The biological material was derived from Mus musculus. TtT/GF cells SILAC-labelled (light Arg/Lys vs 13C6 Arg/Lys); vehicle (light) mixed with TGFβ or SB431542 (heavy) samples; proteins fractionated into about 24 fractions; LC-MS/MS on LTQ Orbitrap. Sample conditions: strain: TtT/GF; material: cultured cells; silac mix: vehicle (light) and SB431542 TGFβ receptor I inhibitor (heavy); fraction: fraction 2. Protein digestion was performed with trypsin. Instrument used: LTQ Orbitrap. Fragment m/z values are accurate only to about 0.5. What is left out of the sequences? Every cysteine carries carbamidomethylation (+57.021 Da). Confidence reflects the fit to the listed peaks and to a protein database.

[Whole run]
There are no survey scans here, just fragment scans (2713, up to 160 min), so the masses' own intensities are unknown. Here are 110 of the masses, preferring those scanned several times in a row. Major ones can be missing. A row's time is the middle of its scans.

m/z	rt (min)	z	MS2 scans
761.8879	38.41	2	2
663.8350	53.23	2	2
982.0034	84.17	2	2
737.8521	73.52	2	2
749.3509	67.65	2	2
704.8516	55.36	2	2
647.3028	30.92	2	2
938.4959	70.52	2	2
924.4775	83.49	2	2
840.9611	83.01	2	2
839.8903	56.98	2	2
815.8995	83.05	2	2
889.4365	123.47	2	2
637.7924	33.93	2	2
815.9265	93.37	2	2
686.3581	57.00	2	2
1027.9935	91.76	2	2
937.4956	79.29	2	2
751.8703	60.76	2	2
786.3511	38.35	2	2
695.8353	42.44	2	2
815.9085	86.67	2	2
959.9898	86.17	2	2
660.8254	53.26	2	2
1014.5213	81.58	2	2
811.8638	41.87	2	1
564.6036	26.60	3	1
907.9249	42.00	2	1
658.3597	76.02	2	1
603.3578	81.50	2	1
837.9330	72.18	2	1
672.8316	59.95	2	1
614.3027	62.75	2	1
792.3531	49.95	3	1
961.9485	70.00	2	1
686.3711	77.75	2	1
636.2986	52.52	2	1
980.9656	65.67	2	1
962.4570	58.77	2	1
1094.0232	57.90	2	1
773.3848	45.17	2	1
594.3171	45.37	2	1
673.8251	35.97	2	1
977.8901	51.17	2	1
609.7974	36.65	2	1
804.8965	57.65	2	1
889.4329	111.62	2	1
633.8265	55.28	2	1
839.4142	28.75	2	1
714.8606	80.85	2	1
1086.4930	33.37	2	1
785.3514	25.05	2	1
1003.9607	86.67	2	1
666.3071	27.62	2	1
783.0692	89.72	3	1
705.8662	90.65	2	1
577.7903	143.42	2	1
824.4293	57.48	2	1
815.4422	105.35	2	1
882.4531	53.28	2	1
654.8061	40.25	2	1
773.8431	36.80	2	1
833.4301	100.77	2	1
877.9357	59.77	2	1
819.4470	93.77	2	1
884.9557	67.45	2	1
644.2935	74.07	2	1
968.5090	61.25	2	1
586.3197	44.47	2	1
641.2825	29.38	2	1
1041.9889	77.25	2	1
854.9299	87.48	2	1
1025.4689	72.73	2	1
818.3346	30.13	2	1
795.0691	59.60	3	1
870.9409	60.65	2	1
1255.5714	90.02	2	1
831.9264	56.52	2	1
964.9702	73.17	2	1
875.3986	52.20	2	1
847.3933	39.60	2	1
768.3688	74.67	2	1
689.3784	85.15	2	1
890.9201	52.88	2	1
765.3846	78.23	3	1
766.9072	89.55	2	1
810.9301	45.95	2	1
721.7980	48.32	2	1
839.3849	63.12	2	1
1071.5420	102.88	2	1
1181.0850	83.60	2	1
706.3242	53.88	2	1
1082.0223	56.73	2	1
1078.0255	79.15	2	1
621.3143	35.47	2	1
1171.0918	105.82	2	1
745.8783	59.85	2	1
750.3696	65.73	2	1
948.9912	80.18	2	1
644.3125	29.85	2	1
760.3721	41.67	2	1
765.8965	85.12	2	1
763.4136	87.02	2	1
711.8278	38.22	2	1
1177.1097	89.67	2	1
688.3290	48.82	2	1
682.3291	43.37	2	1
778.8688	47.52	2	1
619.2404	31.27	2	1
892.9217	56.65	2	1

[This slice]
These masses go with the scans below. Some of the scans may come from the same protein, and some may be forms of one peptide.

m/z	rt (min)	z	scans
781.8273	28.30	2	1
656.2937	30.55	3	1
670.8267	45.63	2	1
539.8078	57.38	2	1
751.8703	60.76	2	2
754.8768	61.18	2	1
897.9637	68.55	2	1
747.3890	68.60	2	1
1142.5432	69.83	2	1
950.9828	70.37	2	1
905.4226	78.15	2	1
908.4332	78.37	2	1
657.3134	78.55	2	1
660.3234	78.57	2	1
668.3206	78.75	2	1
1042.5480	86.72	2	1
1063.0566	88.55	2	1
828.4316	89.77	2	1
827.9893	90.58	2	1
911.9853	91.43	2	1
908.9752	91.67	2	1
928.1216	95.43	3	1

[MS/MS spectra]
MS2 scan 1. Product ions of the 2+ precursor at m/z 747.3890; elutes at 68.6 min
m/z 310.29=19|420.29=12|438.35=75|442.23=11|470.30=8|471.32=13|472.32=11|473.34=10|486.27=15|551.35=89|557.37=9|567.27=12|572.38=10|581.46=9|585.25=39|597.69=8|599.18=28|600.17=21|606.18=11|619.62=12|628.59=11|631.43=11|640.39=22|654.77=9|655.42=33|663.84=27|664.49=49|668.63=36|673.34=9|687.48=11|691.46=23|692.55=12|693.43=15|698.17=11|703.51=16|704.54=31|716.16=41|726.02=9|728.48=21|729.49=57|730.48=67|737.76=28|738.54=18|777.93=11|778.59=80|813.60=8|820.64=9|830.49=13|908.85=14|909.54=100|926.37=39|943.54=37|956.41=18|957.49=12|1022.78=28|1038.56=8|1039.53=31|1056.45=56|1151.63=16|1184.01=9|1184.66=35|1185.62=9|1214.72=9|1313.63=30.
Proposed peptides:
- VDQEIMNIIQER(+6)	almost certain
Source protein: NADH dehydrogenase [ubiquinone] 1 beta subcomplex subunit 10 (Ndufb10, Q9DCS9)
Fragment annotation:
310.29: y2
420.29: y3-H2O
438.35: y3
551.35: y4
557.37: a5
567.27: b5-H2O
585.25: b5
640.39: y10^2
664.49: y5
698.17: y11^2 or b6-H2O
716.16: b6
778.59: y6
830.49: b7
909.54: y7
943.54: b8
1022.78: y8
1038.56: b9-H2O
1056.45: b9
1151.63: y9
1184.66: b10
1185.62: b10 13C
1313.63: b11

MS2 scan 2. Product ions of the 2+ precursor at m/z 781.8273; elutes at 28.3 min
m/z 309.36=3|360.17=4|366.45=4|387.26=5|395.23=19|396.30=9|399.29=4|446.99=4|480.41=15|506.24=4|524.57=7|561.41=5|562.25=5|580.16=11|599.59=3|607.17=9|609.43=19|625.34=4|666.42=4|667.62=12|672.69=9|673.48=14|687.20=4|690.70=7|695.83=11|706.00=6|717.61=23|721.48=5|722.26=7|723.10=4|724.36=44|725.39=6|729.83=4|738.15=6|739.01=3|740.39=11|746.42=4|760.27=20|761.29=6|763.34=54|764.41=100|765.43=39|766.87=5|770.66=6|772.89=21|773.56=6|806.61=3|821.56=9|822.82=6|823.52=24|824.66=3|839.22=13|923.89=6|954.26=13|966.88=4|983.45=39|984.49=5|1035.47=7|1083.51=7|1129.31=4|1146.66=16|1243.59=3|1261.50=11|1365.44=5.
Proposed peptides:
- TAEDYCVDENGQR(+6)	almost certain
Source protein: Long-chain-fatty-acid--CoA ligase 4 (Acsl4, Q9QUJ7)
Fragment annotation:
309.36: y2
399.29: b4-H2O
480.41: y4
580.16: b5
609.43: y5
695.83: y11^2
722.26: b6-H2O
723.10: b6-H2O 13C
724.36: y6
725.39: y6 13C
740.39: b6
772.89: prec-H2O^2
823.52: y7
824.66: y7 13C
839.22: b7
954.26: b8
983.45: y8
984.49: y8 13C
1083.51: b9
1146.66: y9
1243.59: y10-H2O
1261.50: y10
1365.44: b12-NH3

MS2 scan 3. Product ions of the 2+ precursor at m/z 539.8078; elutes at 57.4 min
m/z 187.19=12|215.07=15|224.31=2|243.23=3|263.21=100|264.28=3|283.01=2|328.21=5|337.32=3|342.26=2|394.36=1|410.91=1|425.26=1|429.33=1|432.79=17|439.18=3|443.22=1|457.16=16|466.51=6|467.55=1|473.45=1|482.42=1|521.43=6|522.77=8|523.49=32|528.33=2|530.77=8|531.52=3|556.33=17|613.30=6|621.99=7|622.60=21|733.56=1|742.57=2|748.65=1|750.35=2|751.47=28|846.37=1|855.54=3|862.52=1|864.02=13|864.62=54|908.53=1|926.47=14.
Proposed peptides:
- DVLEVGELAK(+6)	almost certain
Source protein: N-alpha-acetyltransferase 50 (Naa50, Q6PGB6)
Fragment annotation:
187.19: a2
215.07: b2
224.31: y2
328.21: b3
337.32: y3
432.79: y8^2
439.18: b4-H2O
457.16: b4
466.51: y4
467.55: y4 13C
523.49: y5
530.77: prec-H2O^2
556.33: b5
613.30: b6
622.60: y6
742.57: b7
751.47: y7
855.54: b8
864.62: y8
926.47: b9

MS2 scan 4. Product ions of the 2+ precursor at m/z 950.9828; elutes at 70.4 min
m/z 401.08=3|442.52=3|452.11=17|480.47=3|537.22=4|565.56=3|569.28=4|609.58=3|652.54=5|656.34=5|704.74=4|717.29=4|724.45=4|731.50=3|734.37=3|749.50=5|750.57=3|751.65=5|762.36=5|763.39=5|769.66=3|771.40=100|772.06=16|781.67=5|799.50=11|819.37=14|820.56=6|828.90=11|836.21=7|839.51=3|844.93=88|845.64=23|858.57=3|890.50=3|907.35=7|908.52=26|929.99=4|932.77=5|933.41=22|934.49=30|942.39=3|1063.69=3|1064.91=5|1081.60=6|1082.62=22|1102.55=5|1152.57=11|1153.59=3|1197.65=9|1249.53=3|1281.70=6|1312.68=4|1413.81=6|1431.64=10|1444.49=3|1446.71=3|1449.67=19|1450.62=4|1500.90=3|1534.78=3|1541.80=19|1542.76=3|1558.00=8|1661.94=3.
Proposed peptides:
- VIFPYEAQNDDELTIK(+6)	almost certain
Source protein: SH3 domain-containing kinase-binding protein 1 (Sh3kbp1, Q8R550)
Fragment annotation:
480.47: y4
609.58: y5
724.45: y6
731.50: b6-H2O
749.50: b6
750.57: b6 13C
771.40: y13^2
839.51: y7
844.93: y14^2
1063.69: y9-H2O
1081.60: y9
1152.57: y10
1153.59: y10 13C
1281.70: y11
1534.78: b13
1541.80: y13
1542.76: y13 13C

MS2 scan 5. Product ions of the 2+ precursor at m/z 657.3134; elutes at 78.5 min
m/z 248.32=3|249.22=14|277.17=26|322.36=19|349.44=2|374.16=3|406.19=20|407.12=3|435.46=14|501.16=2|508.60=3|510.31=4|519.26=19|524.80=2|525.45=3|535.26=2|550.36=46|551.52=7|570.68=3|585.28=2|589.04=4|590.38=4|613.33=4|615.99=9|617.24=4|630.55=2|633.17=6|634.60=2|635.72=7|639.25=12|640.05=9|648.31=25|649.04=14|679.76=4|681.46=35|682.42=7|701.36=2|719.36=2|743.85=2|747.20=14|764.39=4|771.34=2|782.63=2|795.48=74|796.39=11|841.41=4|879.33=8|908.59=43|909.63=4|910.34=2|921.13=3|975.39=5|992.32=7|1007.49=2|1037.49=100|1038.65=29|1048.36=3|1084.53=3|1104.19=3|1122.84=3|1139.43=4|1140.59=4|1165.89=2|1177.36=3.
Proposed peptides:
- FEELNMDLFR	almost certain
Source protein: Endoplasmic reticulum chaperone BiP (Hspa5, P20029)
Fragment annotation:
249.22: a2
277.17: b2
322.36: y2
406.19: b3
407.12: b3 13C
435.46: y3
501.16: b4-H2O
519.26: b4
550.36: y4
551.52: y4 13C
648.31: prec-H2O^2
681.46: y5
682.42: y5 13C
747.20: b6-NH3
764.39: b6
795.48: y6
796.39: y6 13C
879.33: b7
908.59: y7
909.63: y7 13C
975.39: b8-NH3
1037.49: y8
1038.65: y8 13C
1139.43: b9

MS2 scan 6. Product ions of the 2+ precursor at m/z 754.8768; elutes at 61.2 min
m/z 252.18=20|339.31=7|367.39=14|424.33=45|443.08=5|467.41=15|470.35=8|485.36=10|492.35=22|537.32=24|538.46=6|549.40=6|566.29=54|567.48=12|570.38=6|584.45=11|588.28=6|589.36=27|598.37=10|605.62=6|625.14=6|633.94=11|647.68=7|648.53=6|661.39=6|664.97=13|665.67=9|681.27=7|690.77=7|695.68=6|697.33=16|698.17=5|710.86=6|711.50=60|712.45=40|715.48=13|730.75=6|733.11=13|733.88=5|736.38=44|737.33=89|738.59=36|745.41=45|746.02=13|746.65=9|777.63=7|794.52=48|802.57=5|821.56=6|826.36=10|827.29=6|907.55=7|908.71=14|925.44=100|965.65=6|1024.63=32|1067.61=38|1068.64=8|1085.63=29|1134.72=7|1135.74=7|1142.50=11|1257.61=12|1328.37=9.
Proposed peptides:
- ELNQVMEQLGDAR(+6)	almost certain
Source protein: Structural maintenance of chromosomes protein 1A (Smc1a, Q9CU62)
Fragment annotation:
252.18: y2
339.31: b3-H2O
367.39: y3
424.33: y4
467.41: b4-H2O
485.36: b4
537.32: y5
538.46: y5 13C
566.29: b5-H2O
584.45: b5
633.94: y11^2
665.67: y6
697.33: b6-H2O
698.17: b6-H2O 13C
715.48: b6
745.41: prec-H2O^2
794.52: y7
826.36: b7-H2O
827.29: b7-H2O 13C
907.55: y8-H2O
925.44: y8
1024.63: y9
1067.61: b9-H2O
1085.63: b9
1134.72: y10-H2O
1135.74: y10-NH3
1142.50: b10
1257.61: b11

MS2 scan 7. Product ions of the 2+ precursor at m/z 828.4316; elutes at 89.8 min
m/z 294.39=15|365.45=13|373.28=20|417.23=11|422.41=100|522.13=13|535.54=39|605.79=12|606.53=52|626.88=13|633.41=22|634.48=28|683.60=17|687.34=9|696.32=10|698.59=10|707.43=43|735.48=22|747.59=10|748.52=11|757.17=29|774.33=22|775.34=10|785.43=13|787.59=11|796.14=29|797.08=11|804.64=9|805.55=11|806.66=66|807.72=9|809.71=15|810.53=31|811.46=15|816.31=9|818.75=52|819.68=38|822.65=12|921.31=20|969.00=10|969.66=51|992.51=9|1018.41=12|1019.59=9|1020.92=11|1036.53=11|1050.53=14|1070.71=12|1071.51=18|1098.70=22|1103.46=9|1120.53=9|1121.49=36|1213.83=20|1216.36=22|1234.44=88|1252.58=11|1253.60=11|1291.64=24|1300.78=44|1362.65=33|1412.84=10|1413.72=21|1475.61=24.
Proposed peptides:
- LEISDEFSEAIGALR(+6)	almost certain
Source protein: EH domain-containing protein 2 (Ehd2, Q8BH64)
Fragment annotation:
294.39: y2
365.45: y3
422.41: y4
535.54: y5
606.53: y6
687.34: b6
707.43: y13^2
735.48: y7
805.55: y8-NH3
816.31: b7-H2O
822.65: y8
921.31: b8
969.66: y9
1050.53: b9
1098.70: y10
1103.46: b10-H2O
1121.49: b10
1213.83: y11
1234.44: b11
1291.64: b12
1300.78: y12
1362.65: b13
1413.72: y13
1475.61: b14

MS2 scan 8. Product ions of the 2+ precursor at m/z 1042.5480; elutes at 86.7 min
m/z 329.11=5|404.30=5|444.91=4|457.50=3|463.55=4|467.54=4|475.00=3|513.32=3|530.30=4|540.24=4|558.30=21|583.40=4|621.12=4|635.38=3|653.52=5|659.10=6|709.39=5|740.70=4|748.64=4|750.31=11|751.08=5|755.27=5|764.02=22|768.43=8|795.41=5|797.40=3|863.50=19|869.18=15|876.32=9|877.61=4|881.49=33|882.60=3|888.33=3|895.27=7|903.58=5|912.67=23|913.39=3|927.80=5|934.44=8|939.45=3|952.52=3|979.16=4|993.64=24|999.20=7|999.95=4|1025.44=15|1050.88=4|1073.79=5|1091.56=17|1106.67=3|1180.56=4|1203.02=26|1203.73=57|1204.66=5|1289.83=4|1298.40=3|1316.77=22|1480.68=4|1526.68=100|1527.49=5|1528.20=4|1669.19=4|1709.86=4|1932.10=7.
Proposed peptides:
- MESPIPILPLPTPDAETEK(+6)	almost certain
Source protein: Septin-5 (Septin5, Q9Z2Q6)
Fragment annotation:
530.30: a5
540.24: b5-H2O
558.30: b5
583.40: y5
659.10: y12^2
750.31: b7-H2O
764.02: y14^2
768.43: b7
795.41: y7
863.50: b8-H2O
869.18: y16^2
881.49: b8
882.60: b8 13C
912.67: y17^2
993.64: y9
1073.79: b10-H2O
1091.56: b10
1106.67: y10
1203.73: y11
1204.66: y11 13C
1289.83: b12
1316.77: y12
1526.68: y14
1527.49: y14 13C
1932.10: b18

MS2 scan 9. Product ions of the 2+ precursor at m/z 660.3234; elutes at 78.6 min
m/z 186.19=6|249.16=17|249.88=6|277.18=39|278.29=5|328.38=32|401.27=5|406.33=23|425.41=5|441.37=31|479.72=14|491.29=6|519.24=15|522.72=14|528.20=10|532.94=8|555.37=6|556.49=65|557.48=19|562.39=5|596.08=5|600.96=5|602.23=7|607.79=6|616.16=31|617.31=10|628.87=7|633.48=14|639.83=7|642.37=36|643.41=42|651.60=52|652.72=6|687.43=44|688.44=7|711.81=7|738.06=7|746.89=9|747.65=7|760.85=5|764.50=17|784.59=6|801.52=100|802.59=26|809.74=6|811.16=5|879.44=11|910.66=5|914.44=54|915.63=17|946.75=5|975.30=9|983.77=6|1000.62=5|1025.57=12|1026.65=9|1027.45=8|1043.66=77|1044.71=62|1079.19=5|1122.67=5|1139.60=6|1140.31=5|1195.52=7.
Compared with scan 5, this peptide measures about 6.02 Da heavier. Shared peaks include that scan's b2, b3, b4, b6, b7 and b9. Shifted by that mass: scan 5's y2 to 328.38, y3 to 441.37, y4 to 556.49, y5 to 687.43, y6 to 801.52.
Proposed peptides:
- FEELNMDLFR(+6)	almost certain
Source protein: Endoplasmic reticulum chaperone BiP (Hspa5, P20029)
Fragment annotation:
249.16: a2
277.18: b2
328.38: y2
401.27: y6^2
406.33: b3
441.37: y3
491.29: a4
519.24: b4
522.72: y8^2
556.49: y4
557.48: y4 13C
633.48: b5
651.60: prec-H2O^2
687.43: y5
688.44: y5 13C
764.50: b6
784.59: y6-NH3
801.52: y6
802.59: y6 13C
879.44: b7
914.44: y7
915.63: y7 13C
1025.57: y8-H2O
1026.65: y8-H2O 13C
1043.66: y8
1044.71: y8 13C
1122.67: b9-NH3
1139.60: b9

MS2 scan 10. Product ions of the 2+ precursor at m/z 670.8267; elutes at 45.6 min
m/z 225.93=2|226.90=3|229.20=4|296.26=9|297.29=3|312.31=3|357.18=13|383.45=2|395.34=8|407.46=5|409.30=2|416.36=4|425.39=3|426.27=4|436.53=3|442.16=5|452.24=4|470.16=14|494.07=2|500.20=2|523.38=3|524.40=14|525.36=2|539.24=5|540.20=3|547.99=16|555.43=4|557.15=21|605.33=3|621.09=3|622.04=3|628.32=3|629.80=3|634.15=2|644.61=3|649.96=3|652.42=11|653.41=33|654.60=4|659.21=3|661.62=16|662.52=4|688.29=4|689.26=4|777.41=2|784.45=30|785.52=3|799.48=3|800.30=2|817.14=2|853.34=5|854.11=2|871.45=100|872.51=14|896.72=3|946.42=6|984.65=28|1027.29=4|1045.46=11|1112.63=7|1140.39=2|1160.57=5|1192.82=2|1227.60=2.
Proposed peptides:
- IDQISMEEVDR(+6)	almost certain
Source protein: Developmentally-regulated GTP-binding protein 2 (Drg2, Q9QXB9)
Fragment annotation:
229.20: b2
296.26: y2
357.18: b3
395.34: y3
452.24: b4-H2O
470.16: b4
524.40: y4
525.36: y4 13C
547.99: y9-H2O^2
557.15: y9^2
653.41: y5
654.60: y5 13C
661.62: prec-H2O^2
688.29: b6
784.45: y6
785.52: y6 13C
799.48: b7-H2O
871.45: y7
872.51: y7 13C
946.42: b8
984.65: y8
1045.46: b9
1112.63: y9
1160.57: b10
1227.60: y10

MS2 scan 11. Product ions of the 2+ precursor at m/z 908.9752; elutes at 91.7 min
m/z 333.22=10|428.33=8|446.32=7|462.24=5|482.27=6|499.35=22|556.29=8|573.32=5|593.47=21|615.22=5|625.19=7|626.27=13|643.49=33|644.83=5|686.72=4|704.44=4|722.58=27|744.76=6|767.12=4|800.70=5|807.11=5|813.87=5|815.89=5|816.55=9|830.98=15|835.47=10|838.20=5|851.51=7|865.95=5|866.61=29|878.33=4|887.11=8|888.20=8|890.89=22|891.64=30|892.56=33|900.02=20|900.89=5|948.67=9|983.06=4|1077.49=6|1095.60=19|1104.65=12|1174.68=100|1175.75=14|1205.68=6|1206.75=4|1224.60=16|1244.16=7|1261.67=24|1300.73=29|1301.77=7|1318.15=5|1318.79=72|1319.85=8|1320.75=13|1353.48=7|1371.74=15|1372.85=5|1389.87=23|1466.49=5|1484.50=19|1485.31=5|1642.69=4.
Proposed peptides:
- DAQLAGSPELLEFLGTR	almost certain
Source protein: HCLS1-binding protein 3 (Hs1bp3, Q3TC93)
Fragment annotation:
333.22: y3
428.33: b4
446.32: y4
482.27: b5-NH3
499.35: b5
556.29: b6
593.47: y5
615.22: a7
625.19: b7-H2O
626.27: b7-NH3
643.49: b7
704.44: y6-H2O
722.58: y6
807.11: y15-H2O^2
815.89: y15^2
835.47: y7
900.02: prec-H2O^2
948.67: y8
1095.60: b11
1174.68: y10
1175.75: y10 13C
1224.60: b12
1261.67: y11
1300.73: y12-H2O
1318.79: y12
1319.85: y12 13C
1371.74: b13
1389.87: y13
1642.69: b16

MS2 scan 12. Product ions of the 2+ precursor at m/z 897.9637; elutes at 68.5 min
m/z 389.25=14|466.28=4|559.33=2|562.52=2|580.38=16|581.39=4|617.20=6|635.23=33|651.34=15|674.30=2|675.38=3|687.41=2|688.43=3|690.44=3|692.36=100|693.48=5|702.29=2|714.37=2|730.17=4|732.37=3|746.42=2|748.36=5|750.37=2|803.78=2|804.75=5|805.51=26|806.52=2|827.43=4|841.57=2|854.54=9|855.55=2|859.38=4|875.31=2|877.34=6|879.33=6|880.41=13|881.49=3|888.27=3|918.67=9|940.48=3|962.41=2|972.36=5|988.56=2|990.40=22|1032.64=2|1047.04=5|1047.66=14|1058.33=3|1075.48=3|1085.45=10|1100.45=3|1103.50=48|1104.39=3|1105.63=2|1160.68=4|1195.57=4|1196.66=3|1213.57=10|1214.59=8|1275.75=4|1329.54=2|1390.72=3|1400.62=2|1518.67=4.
Proposed peptides:
- IYGADDIELLPEAQNK(+6)	almost certain
Source protein: C-1-tetrahydrofolate synthase, cytoplasmic (Mthfd1, Q922D8)
Fragment annotation:
466.28: y4
617.20: b6-H2O
635.23: b6
674.30: y6-H2O
675.38: y6-NH3
692.36: y6
693.48: y6 13C
748.36: b7
805.51: y7
806.52: y7 13C
859.38: b8-H2O
877.34: b8
918.67: y8
972.36: b9-H2O
990.40: b9
1047.66: y9
1085.45: b10-H2O
1103.50: b10
1104.39: b10 13C
1160.68: y10
1275.75: y11
1329.54: b12
1390.72: y12
1400.62: b13
1518.67: y14

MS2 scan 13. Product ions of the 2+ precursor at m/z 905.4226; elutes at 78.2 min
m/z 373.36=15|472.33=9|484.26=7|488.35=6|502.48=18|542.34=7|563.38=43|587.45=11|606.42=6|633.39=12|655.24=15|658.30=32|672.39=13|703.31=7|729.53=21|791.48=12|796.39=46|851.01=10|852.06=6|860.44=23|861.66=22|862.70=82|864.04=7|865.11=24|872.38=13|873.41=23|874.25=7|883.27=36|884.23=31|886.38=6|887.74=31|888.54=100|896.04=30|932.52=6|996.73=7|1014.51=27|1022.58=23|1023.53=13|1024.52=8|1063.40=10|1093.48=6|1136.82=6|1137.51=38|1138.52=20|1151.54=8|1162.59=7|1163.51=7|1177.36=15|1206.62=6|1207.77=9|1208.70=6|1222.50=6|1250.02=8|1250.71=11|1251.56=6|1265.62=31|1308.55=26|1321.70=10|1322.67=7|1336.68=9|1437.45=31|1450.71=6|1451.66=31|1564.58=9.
Proposed peptides:
- NMIDAGDALIYMEPEK	almost certain
Source protein: Leucine--tRNA ligase, cytoplasmic (Lars1, Q8BMJ2)
Fragment annotation:
373.36: y3
484.26: y4-H2O
502.48: y4
633.39: y5
796.39: y6
873.41: a9
883.27: b9-H2O
896.04: prec-H2O^2
1014.51: b10
1022.58: y8
1023.53: y8 13C
1093.48: y9
1177.36: b11
1265.62: y11
1308.55: b12
1336.68: y12
1437.45: b13
1451.66: y13
1564.58: y14

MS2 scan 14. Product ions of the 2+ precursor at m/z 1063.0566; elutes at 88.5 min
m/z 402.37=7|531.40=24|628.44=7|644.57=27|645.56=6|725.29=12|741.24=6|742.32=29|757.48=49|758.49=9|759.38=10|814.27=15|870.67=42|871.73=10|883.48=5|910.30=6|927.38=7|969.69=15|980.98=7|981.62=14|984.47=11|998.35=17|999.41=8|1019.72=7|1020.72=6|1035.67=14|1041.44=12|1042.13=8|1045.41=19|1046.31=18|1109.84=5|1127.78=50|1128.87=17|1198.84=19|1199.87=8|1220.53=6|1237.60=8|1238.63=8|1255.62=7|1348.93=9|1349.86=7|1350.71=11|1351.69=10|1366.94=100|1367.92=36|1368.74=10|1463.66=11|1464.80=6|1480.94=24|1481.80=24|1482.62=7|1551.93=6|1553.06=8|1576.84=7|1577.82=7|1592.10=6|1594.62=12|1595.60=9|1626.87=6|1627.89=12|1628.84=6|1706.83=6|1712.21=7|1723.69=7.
Proposed peptides:
- VENACANPAAGTVILLENLR	almost certain
Source protein: Phosphoglycerate kinase 1 (Pgk1, P09411)
Fragment annotation:
402.37: y3
531.40: y4
628.44: b6-NH3
644.57: y5
645.56: y5 13C
742.32: b7-NH3
757.48: y6
758.49: y6 13C
759.38: b7
870.67: y7
871.73: y7 13C
927.38: b9
969.69: y8
1109.84: y10-H2O
1127.78: y10
1128.87: y10 13C
1198.84: y11
1199.87: y11 13C
1237.60: b13-H2O
1255.62: b13
1348.93: y13-H2O
1350.71: b14-H2O
1366.94: y13
1367.92: y13 13C
1480.94: y14
1481.80: b15
1482.62: b15 13C
1551.93: y15
1576.84: b16-H2O
1706.83: b17-NH3

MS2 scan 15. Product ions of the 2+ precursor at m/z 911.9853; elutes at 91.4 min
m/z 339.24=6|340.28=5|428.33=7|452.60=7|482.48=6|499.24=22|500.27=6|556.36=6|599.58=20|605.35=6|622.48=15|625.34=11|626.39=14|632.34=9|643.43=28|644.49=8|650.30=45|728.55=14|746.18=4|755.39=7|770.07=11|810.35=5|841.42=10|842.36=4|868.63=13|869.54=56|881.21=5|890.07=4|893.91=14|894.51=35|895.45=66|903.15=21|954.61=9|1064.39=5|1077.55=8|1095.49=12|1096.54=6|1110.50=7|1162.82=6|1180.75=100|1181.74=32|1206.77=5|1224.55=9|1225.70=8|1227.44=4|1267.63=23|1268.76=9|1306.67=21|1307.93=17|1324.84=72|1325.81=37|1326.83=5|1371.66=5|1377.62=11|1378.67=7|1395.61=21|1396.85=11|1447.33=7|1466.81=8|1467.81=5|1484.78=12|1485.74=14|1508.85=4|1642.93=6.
Compared with scan 11, this peptide measures about 6.02 Da heavier. The peaks in common include scan 11's b4, b5, b6, b7, b11, b12, b13 and b16. Shifted by that mass: that scan's y3 to 339.24, y4 to 452.60, y5 to 599.58, y6 to 728.55, y7 to 841.42.
Proposed peptides:
- DAQLAGSPELLEFLGTR(+6)	almost certain
Source protein: HCLS1-binding protein 3 (Hs1bp3, Q3TC93)
Fragment annotation:
339.24: y3
428.33: b4
452.60: y4
482.48: b5-NH3
499.24: b5
500.27: b5 13C
556.36: b6
599.58: y5
625.34: b7-H2O
626.39: b7-NH3
643.43: b7
644.49: b7 13C
728.55: y6
746.18: y14-H2O^2
841.42: y7
842.36: y7 13C
869.54: b9
903.15: prec-H2O^2
954.61: y8
1077.55: b11-H2O
1095.49: b11
1096.54: b11 13C
1162.82: y10-H2O
1180.75: y10
1181.74: y10 13C
1206.77: b12-H2O
1224.55: b12
1225.70: b12 13C
1267.63: y11
1268.76: y11 13C
1306.67: y12-H2O
1324.84: y12
1325.81: y12 13C
1371.66: b13
1395.61: y13
1466.81: b14-H2O
1484.78: b14
1508.85: y14
1642.93: b16

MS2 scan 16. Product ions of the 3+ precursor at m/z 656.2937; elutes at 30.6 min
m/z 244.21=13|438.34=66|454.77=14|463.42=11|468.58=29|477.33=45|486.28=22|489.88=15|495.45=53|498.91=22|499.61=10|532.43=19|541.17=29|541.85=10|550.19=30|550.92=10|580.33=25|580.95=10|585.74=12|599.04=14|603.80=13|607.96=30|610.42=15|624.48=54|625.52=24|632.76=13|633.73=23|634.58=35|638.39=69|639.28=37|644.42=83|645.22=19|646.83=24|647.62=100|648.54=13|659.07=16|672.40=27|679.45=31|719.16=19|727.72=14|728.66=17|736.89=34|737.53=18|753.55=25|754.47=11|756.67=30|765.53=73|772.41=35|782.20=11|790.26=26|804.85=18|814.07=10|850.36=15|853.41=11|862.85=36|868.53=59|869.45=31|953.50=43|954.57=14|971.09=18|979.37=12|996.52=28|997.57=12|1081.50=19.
Proposed peptides:
- EDIHDPTYQDEEGPPPK	almost certain
Source protein: Acyl-CoA desaturase 1 (Scd1, P13516)
Fragment annotation:
244.21: y2
438.34: y4
486.28: b8^2
495.45: y5
498.91: y9^2
580.33: y10^2
599.04: b10-H2O^2
607.96: b10^2
610.42: b5
624.48: y6
625.52: y6 13C
672.40: b11^2
679.45: y12^2
736.89: b12^2 or y13^2
753.55: y7
754.47: y7 13C
765.53: b13^2
814.07: b14^2
862.85: b15^2
868.53: y8
869.45: y8 13C
996.52: y9
997.57: y9 13C

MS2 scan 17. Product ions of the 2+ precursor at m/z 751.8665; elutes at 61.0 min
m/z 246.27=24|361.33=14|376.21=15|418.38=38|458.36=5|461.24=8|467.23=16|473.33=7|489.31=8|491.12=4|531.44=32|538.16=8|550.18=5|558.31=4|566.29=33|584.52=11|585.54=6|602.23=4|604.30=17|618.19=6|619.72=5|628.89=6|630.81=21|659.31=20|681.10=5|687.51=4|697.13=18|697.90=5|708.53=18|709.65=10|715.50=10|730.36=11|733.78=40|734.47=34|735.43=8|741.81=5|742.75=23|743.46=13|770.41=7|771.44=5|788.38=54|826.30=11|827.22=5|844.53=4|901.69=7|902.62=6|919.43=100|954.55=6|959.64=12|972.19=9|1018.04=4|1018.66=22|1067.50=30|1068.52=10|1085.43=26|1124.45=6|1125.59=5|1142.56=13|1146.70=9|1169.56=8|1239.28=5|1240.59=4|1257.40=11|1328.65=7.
Relative to scan 6, this peptide measures about 6.02 Da lighter. The peaks in common include that scan's b5, b6, b9 and b10. Moved by the same mass: scan 6's y2 to 246.27, y3 to 361.33, y4 to 418.38, y5 to 531.44, y6 to 659.31.
Proposed peptides:
- ELNQVMEQLGDAR	almost certain
Source protein: Structural maintenance of chromosomes protein 1A (Smc1a, Q9CU62)
Fragment annotation:
246.27: y2
361.33: y3
418.38: y4
467.23: b4-H2O
531.44: y5
566.29: b5-H2O
584.52: b5
630.81: y11^2
659.31: y6
715.50: b6
742.75: prec-H2O^2
770.41: y7-H2O
788.38: y7
844.53: b7
901.69: y8-H2O
919.43: y8
954.55: b8-H2O
1018.66: y9
1067.50: b9-H2O
1068.52: b9-H2O 13C
1085.43: b9
1142.56: b10
1146.70: y10
1240.59: b11-NH3
1328.65: b12

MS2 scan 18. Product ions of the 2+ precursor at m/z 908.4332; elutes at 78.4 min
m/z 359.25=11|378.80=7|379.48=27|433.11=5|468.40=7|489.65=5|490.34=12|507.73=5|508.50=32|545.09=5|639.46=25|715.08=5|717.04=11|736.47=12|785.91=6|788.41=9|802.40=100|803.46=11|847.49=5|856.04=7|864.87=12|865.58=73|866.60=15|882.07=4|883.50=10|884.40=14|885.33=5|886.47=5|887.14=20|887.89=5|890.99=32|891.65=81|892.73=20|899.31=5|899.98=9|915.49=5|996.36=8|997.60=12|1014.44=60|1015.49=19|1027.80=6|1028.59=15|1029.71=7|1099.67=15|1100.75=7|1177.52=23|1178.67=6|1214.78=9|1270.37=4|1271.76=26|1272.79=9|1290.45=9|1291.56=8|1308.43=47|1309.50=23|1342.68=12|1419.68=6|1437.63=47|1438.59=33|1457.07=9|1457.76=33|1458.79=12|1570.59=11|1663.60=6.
Against scan 13, this peptide measures about 6.02 Da heavier. Recurring here: scan 13's b10, b11, b12 and b13. Moved by the same mass: scan 13's y3 to 379.48, y4 to 508.50, y5 to 639.46, y6 to 802.40, y8 to 1028.59.
Proposed peptides:
- NMIDAGDALIYMEPEK(+6)	almost certain
Source protein: Leucine--tRNA ligase, cytoplasmic (Lars1, Q8BMJ2)
Fragment annotation:
359.25: b3
379.48: y3
490.34: y4-H2O
508.50: y4
545.09: b5
639.46: y5
785.91: y14^2
788.41: b8
802.40: y6
803.46: y6 13C
883.50: b9-H2O
884.40: b9-NH3
885.33: b9-NH3 13C
915.49: y7
996.36: b10-H2O
997.60: b10-NH3
1014.44: b10
1015.49: b10 13C
1028.59: y8
1029.71: y8 13C
1099.67: y9
1100.75: y9 13C
1177.52: b11
1178.67: b11 13C
1214.78: y10
1271.76: y11
1272.79: y11 13C
1290.45: b12-H2O
1308.43: b12
1309.50: b12 13C
1342.68: y12
1419.68: b13-H2O
1437.63: b13
1438.59: b13 13C
1457.76: y13
1458.79: y13 13C
1570.59: y14
1663.60: b15

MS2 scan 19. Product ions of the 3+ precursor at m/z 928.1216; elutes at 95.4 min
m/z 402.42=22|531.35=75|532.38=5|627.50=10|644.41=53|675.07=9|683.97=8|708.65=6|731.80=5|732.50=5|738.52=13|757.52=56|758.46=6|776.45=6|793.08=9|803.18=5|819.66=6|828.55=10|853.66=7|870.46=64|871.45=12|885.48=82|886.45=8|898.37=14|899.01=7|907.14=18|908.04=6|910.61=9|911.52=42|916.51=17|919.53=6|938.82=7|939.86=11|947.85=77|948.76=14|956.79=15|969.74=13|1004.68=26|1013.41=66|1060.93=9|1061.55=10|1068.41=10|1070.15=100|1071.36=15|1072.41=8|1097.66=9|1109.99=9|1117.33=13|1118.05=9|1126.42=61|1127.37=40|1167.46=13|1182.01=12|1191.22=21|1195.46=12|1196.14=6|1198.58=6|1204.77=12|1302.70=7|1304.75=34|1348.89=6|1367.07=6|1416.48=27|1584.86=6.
Relative to scan 14, the neutral mass is about 657.24 Da heavier. Shared peaks include scan 14's y3, y4, y5, y7, y8, y11 and y13. Moved by the same mass: scan 14's b7 to 1416.48 (b13 here), b9 to 1584.86 (b15 here).
Proposed peptides:
- DCVGPEVENACANPAAGTVILLENLR	almost certain
Source protein: Phosphoglycerate kinase 1 (Pgk1, P09411)
Fragment annotation:
402.42: y3
531.35: y4
532.38: y4 13C
644.41: y5
675.07: y13-H2O^2
683.97: y13^2
757.52: y6 or b14^2
776.45: y15^2
793.08: b15^2
828.55: b16^2
853.66: y7-NH3
870.46: y7
871.45: y7 13C
898.37: b18-H2O^2
947.85: b19-H2O^2
956.79: b19^2
969.74: y8
1004.68: b20-H2O^2 or y19-H2O^2
1013.41: b20^2 or y19^2
1060.93: b21-H2O^2
1070.15: b21^2
1126.42: b22^2
1191.22: b23^2
1198.58: y11
1204.77: y23^2
1302.70: b12
1304.75: b25^2
1348.89: y13-H2O
1367.07: y13
1416.48: b13
1584.86: b15

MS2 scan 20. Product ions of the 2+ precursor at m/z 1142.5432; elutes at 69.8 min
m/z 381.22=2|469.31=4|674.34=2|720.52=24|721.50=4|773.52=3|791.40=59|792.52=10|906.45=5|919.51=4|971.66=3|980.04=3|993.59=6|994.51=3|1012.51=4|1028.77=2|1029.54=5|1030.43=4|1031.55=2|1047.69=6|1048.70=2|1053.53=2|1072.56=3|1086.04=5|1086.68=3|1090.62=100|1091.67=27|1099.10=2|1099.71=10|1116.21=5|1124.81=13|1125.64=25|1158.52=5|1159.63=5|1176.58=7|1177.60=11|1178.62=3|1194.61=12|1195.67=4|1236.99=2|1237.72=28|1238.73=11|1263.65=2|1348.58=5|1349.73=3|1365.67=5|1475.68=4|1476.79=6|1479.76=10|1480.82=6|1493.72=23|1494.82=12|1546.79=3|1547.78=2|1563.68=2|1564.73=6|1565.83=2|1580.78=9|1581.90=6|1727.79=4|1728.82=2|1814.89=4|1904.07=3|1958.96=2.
Proposed peptides:
- LPDGSSFTNQFPSDAPLEEAR(+6)	almost certain
Source protein: UBX domain-containing protein 4 (Ubxn4, Q8VCH8)
Fragment annotation:
381.22: y3
720.52: y6
721.50: y6 13C
773.52: y7-H2O
791.40: y7
792.52: y7 13C
906.45: y8
919.51: b9
980.04: y18^2
993.59: y9
994.51: y9 13C
1029.54: b10-H2O
1072.56: y10-H2O
1086.04: y20^2
1090.62: y10
1091.67: y10 13C
1176.58: b11-H2O
1177.60: b11-NH3
1178.62: b11-NH3 13C
1194.61: b11
1195.67: b11 13C
1237.72: y11
1238.73: y11 13C
1263.65: a12
1365.67: y12
1475.68: b14-H2O
1476.79: b14-NH3
1479.76: y13
1480.82: y13 13C
1493.72: b14
1494.82: b14 13C
1546.79: b15-H2O
1564.73: b15
1565.83: b15 13C
1580.78: y14
1581.90: y14 13C
1727.79: y15
1728.82: y15 13C
1814.89: y16
1904.07: b18
1958.96: y18

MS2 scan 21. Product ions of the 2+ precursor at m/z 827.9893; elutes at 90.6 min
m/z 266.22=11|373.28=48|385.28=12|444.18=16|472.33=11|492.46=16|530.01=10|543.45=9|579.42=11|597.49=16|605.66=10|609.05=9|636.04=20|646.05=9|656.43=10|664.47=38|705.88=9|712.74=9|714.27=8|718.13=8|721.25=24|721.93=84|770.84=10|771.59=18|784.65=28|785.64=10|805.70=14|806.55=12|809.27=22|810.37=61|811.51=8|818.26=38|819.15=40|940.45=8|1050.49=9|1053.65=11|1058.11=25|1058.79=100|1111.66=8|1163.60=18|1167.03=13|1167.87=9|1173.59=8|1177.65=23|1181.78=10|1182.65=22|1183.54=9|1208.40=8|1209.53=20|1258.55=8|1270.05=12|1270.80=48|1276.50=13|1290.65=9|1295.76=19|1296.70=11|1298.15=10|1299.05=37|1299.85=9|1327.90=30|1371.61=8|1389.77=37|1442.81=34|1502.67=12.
Proposed peptides:
- IVDGPDPENIILILK(+6)	almost certain
Source protein: DnaJ heat shock protein family (Hsp40) member C13 (Dnajc13, D4AFX7)
Fragment annotation:
266.22: y2
385.28: b4
492.46: y4
530.01: y9^2
636.04: y11^2
664.47: y12^2
721.93: y13^2
771.59: y14^2
819.15: prec-H2O^2
1050.49: b10
1058.79: y9
1163.60: b11
1270.80: y11
1327.90: y12
1389.77: b13
1442.81: y13

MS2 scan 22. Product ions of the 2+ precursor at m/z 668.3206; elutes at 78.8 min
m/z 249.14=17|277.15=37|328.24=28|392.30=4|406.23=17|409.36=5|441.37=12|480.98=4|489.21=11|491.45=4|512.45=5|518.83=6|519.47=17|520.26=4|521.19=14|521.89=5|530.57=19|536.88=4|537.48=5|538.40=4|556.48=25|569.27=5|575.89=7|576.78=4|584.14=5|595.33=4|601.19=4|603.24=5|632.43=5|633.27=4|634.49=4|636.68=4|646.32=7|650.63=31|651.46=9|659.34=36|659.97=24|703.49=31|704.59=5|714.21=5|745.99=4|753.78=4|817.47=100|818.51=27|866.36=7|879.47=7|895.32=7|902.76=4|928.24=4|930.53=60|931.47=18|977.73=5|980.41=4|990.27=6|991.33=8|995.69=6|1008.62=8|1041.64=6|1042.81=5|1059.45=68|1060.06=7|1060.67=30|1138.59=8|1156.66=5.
Compared with scan 9, this peptide measures about 15.99 Da heavier. Shared peaks include scan 9's b2, b3, b4, y2, y3 and y4. Moved by the same mass, divided by the ion's charge: scan 9's b7 to 895.32, y5 to 703.49, y6 to 817.47, y6^2 to 409.36, y7 to 930.53.
Proposed peptides:
- FEELNM(ox)DLFR(+6)	almost certain
Source protein: Endoplasmic reticulum chaperone BiP (Hspa5, P20029)
Fragment annotation:
249.14: a2
277.15: b2
328.24: y2
406.23: b3
409.36: y6^2
441.37: y3
519.47: b4
530.57: y8^2
556.48: y4
659.34: prec-H2O^2
703.49: y5
704.59: y5 13C
817.47: y6
818.51: y6 13C
895.32: b7
930.53: y7
931.47: y7 13C
1008.62: b8
1041.64: y8-H2O
1042.81: y8-H2O 13C
1059.45: y8
1138.59: b9-NH3

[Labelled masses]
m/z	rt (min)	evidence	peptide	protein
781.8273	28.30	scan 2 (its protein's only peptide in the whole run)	TAEDYCVDENGQR(+6)	Acsl4 (rests on one peptide)
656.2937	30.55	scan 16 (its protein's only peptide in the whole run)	EDIHDPTYQDEEGPPPK	Scd1 (rests on one peptide)
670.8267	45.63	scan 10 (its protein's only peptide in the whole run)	IDQISMEEVDR(+6)	Drg2 (rests on one peptide)
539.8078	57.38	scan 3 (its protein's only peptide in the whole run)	DVLEVGELAK(+6)	Naa50 (rests on one peptide)
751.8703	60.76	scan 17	ELNQVMEQLGDAR	Smc1a
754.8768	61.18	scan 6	ELNQVMEQLGDAR(+6)	Smc1a
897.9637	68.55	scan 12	IYGADDIELLPEAQNK(+6)	Mthfd1
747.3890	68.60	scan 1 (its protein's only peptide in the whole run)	VDQEIMNIIQER(+6)	Ndufb10 (rests on one peptide)
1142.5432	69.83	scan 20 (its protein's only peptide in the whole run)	LPDGSSFTNQFPSDAPLEEAR(+6)	Ubxn4 (rests on one peptide)
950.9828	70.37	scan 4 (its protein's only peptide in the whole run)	VIFPYEAQNDDELTIK(+6)	Sh3kbp1 (rests on one peptide)
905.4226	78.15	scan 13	NMIDAGDALIYMEPEK	Lars1
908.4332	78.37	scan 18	NMIDAGDALIYMEPEK(+6)	Lars1
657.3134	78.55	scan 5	FEELNMDLFR	Hspa5
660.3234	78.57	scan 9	FEELNMDLFR(+6)	Hspa5
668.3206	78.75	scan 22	FEELNM(ox)DLFR(+6)	Hspa5
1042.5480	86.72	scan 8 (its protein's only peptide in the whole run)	MESPIPILPLPTPDAETEK(+6)	Septin5 (rests on one peptide)
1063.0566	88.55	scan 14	VENACANPAAGTVILLENLR	Pgk1
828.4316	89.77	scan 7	LEISDEFSEAIGALR(+6)	Ehd2
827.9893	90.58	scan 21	IVDGPDPENIILILK(+6)	Dnajc13
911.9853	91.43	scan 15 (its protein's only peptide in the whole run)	DAQLAGSPELLEFLGTR(+6)	Hs1bp3 (rests on one peptide)
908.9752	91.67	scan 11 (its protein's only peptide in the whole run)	DAQLAGSPELLEFLGTR	Hs1bp3 (rests on one peptide)
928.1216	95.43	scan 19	DCVGPEVENACANPAAGTVILLENLR	Pgk1

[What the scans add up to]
- Scans 14 and 19: 2 peptides of Phosphoglycerate kinase 1 (Pgk1, P09411). These scans cover residues 98-123 of its 417 residues.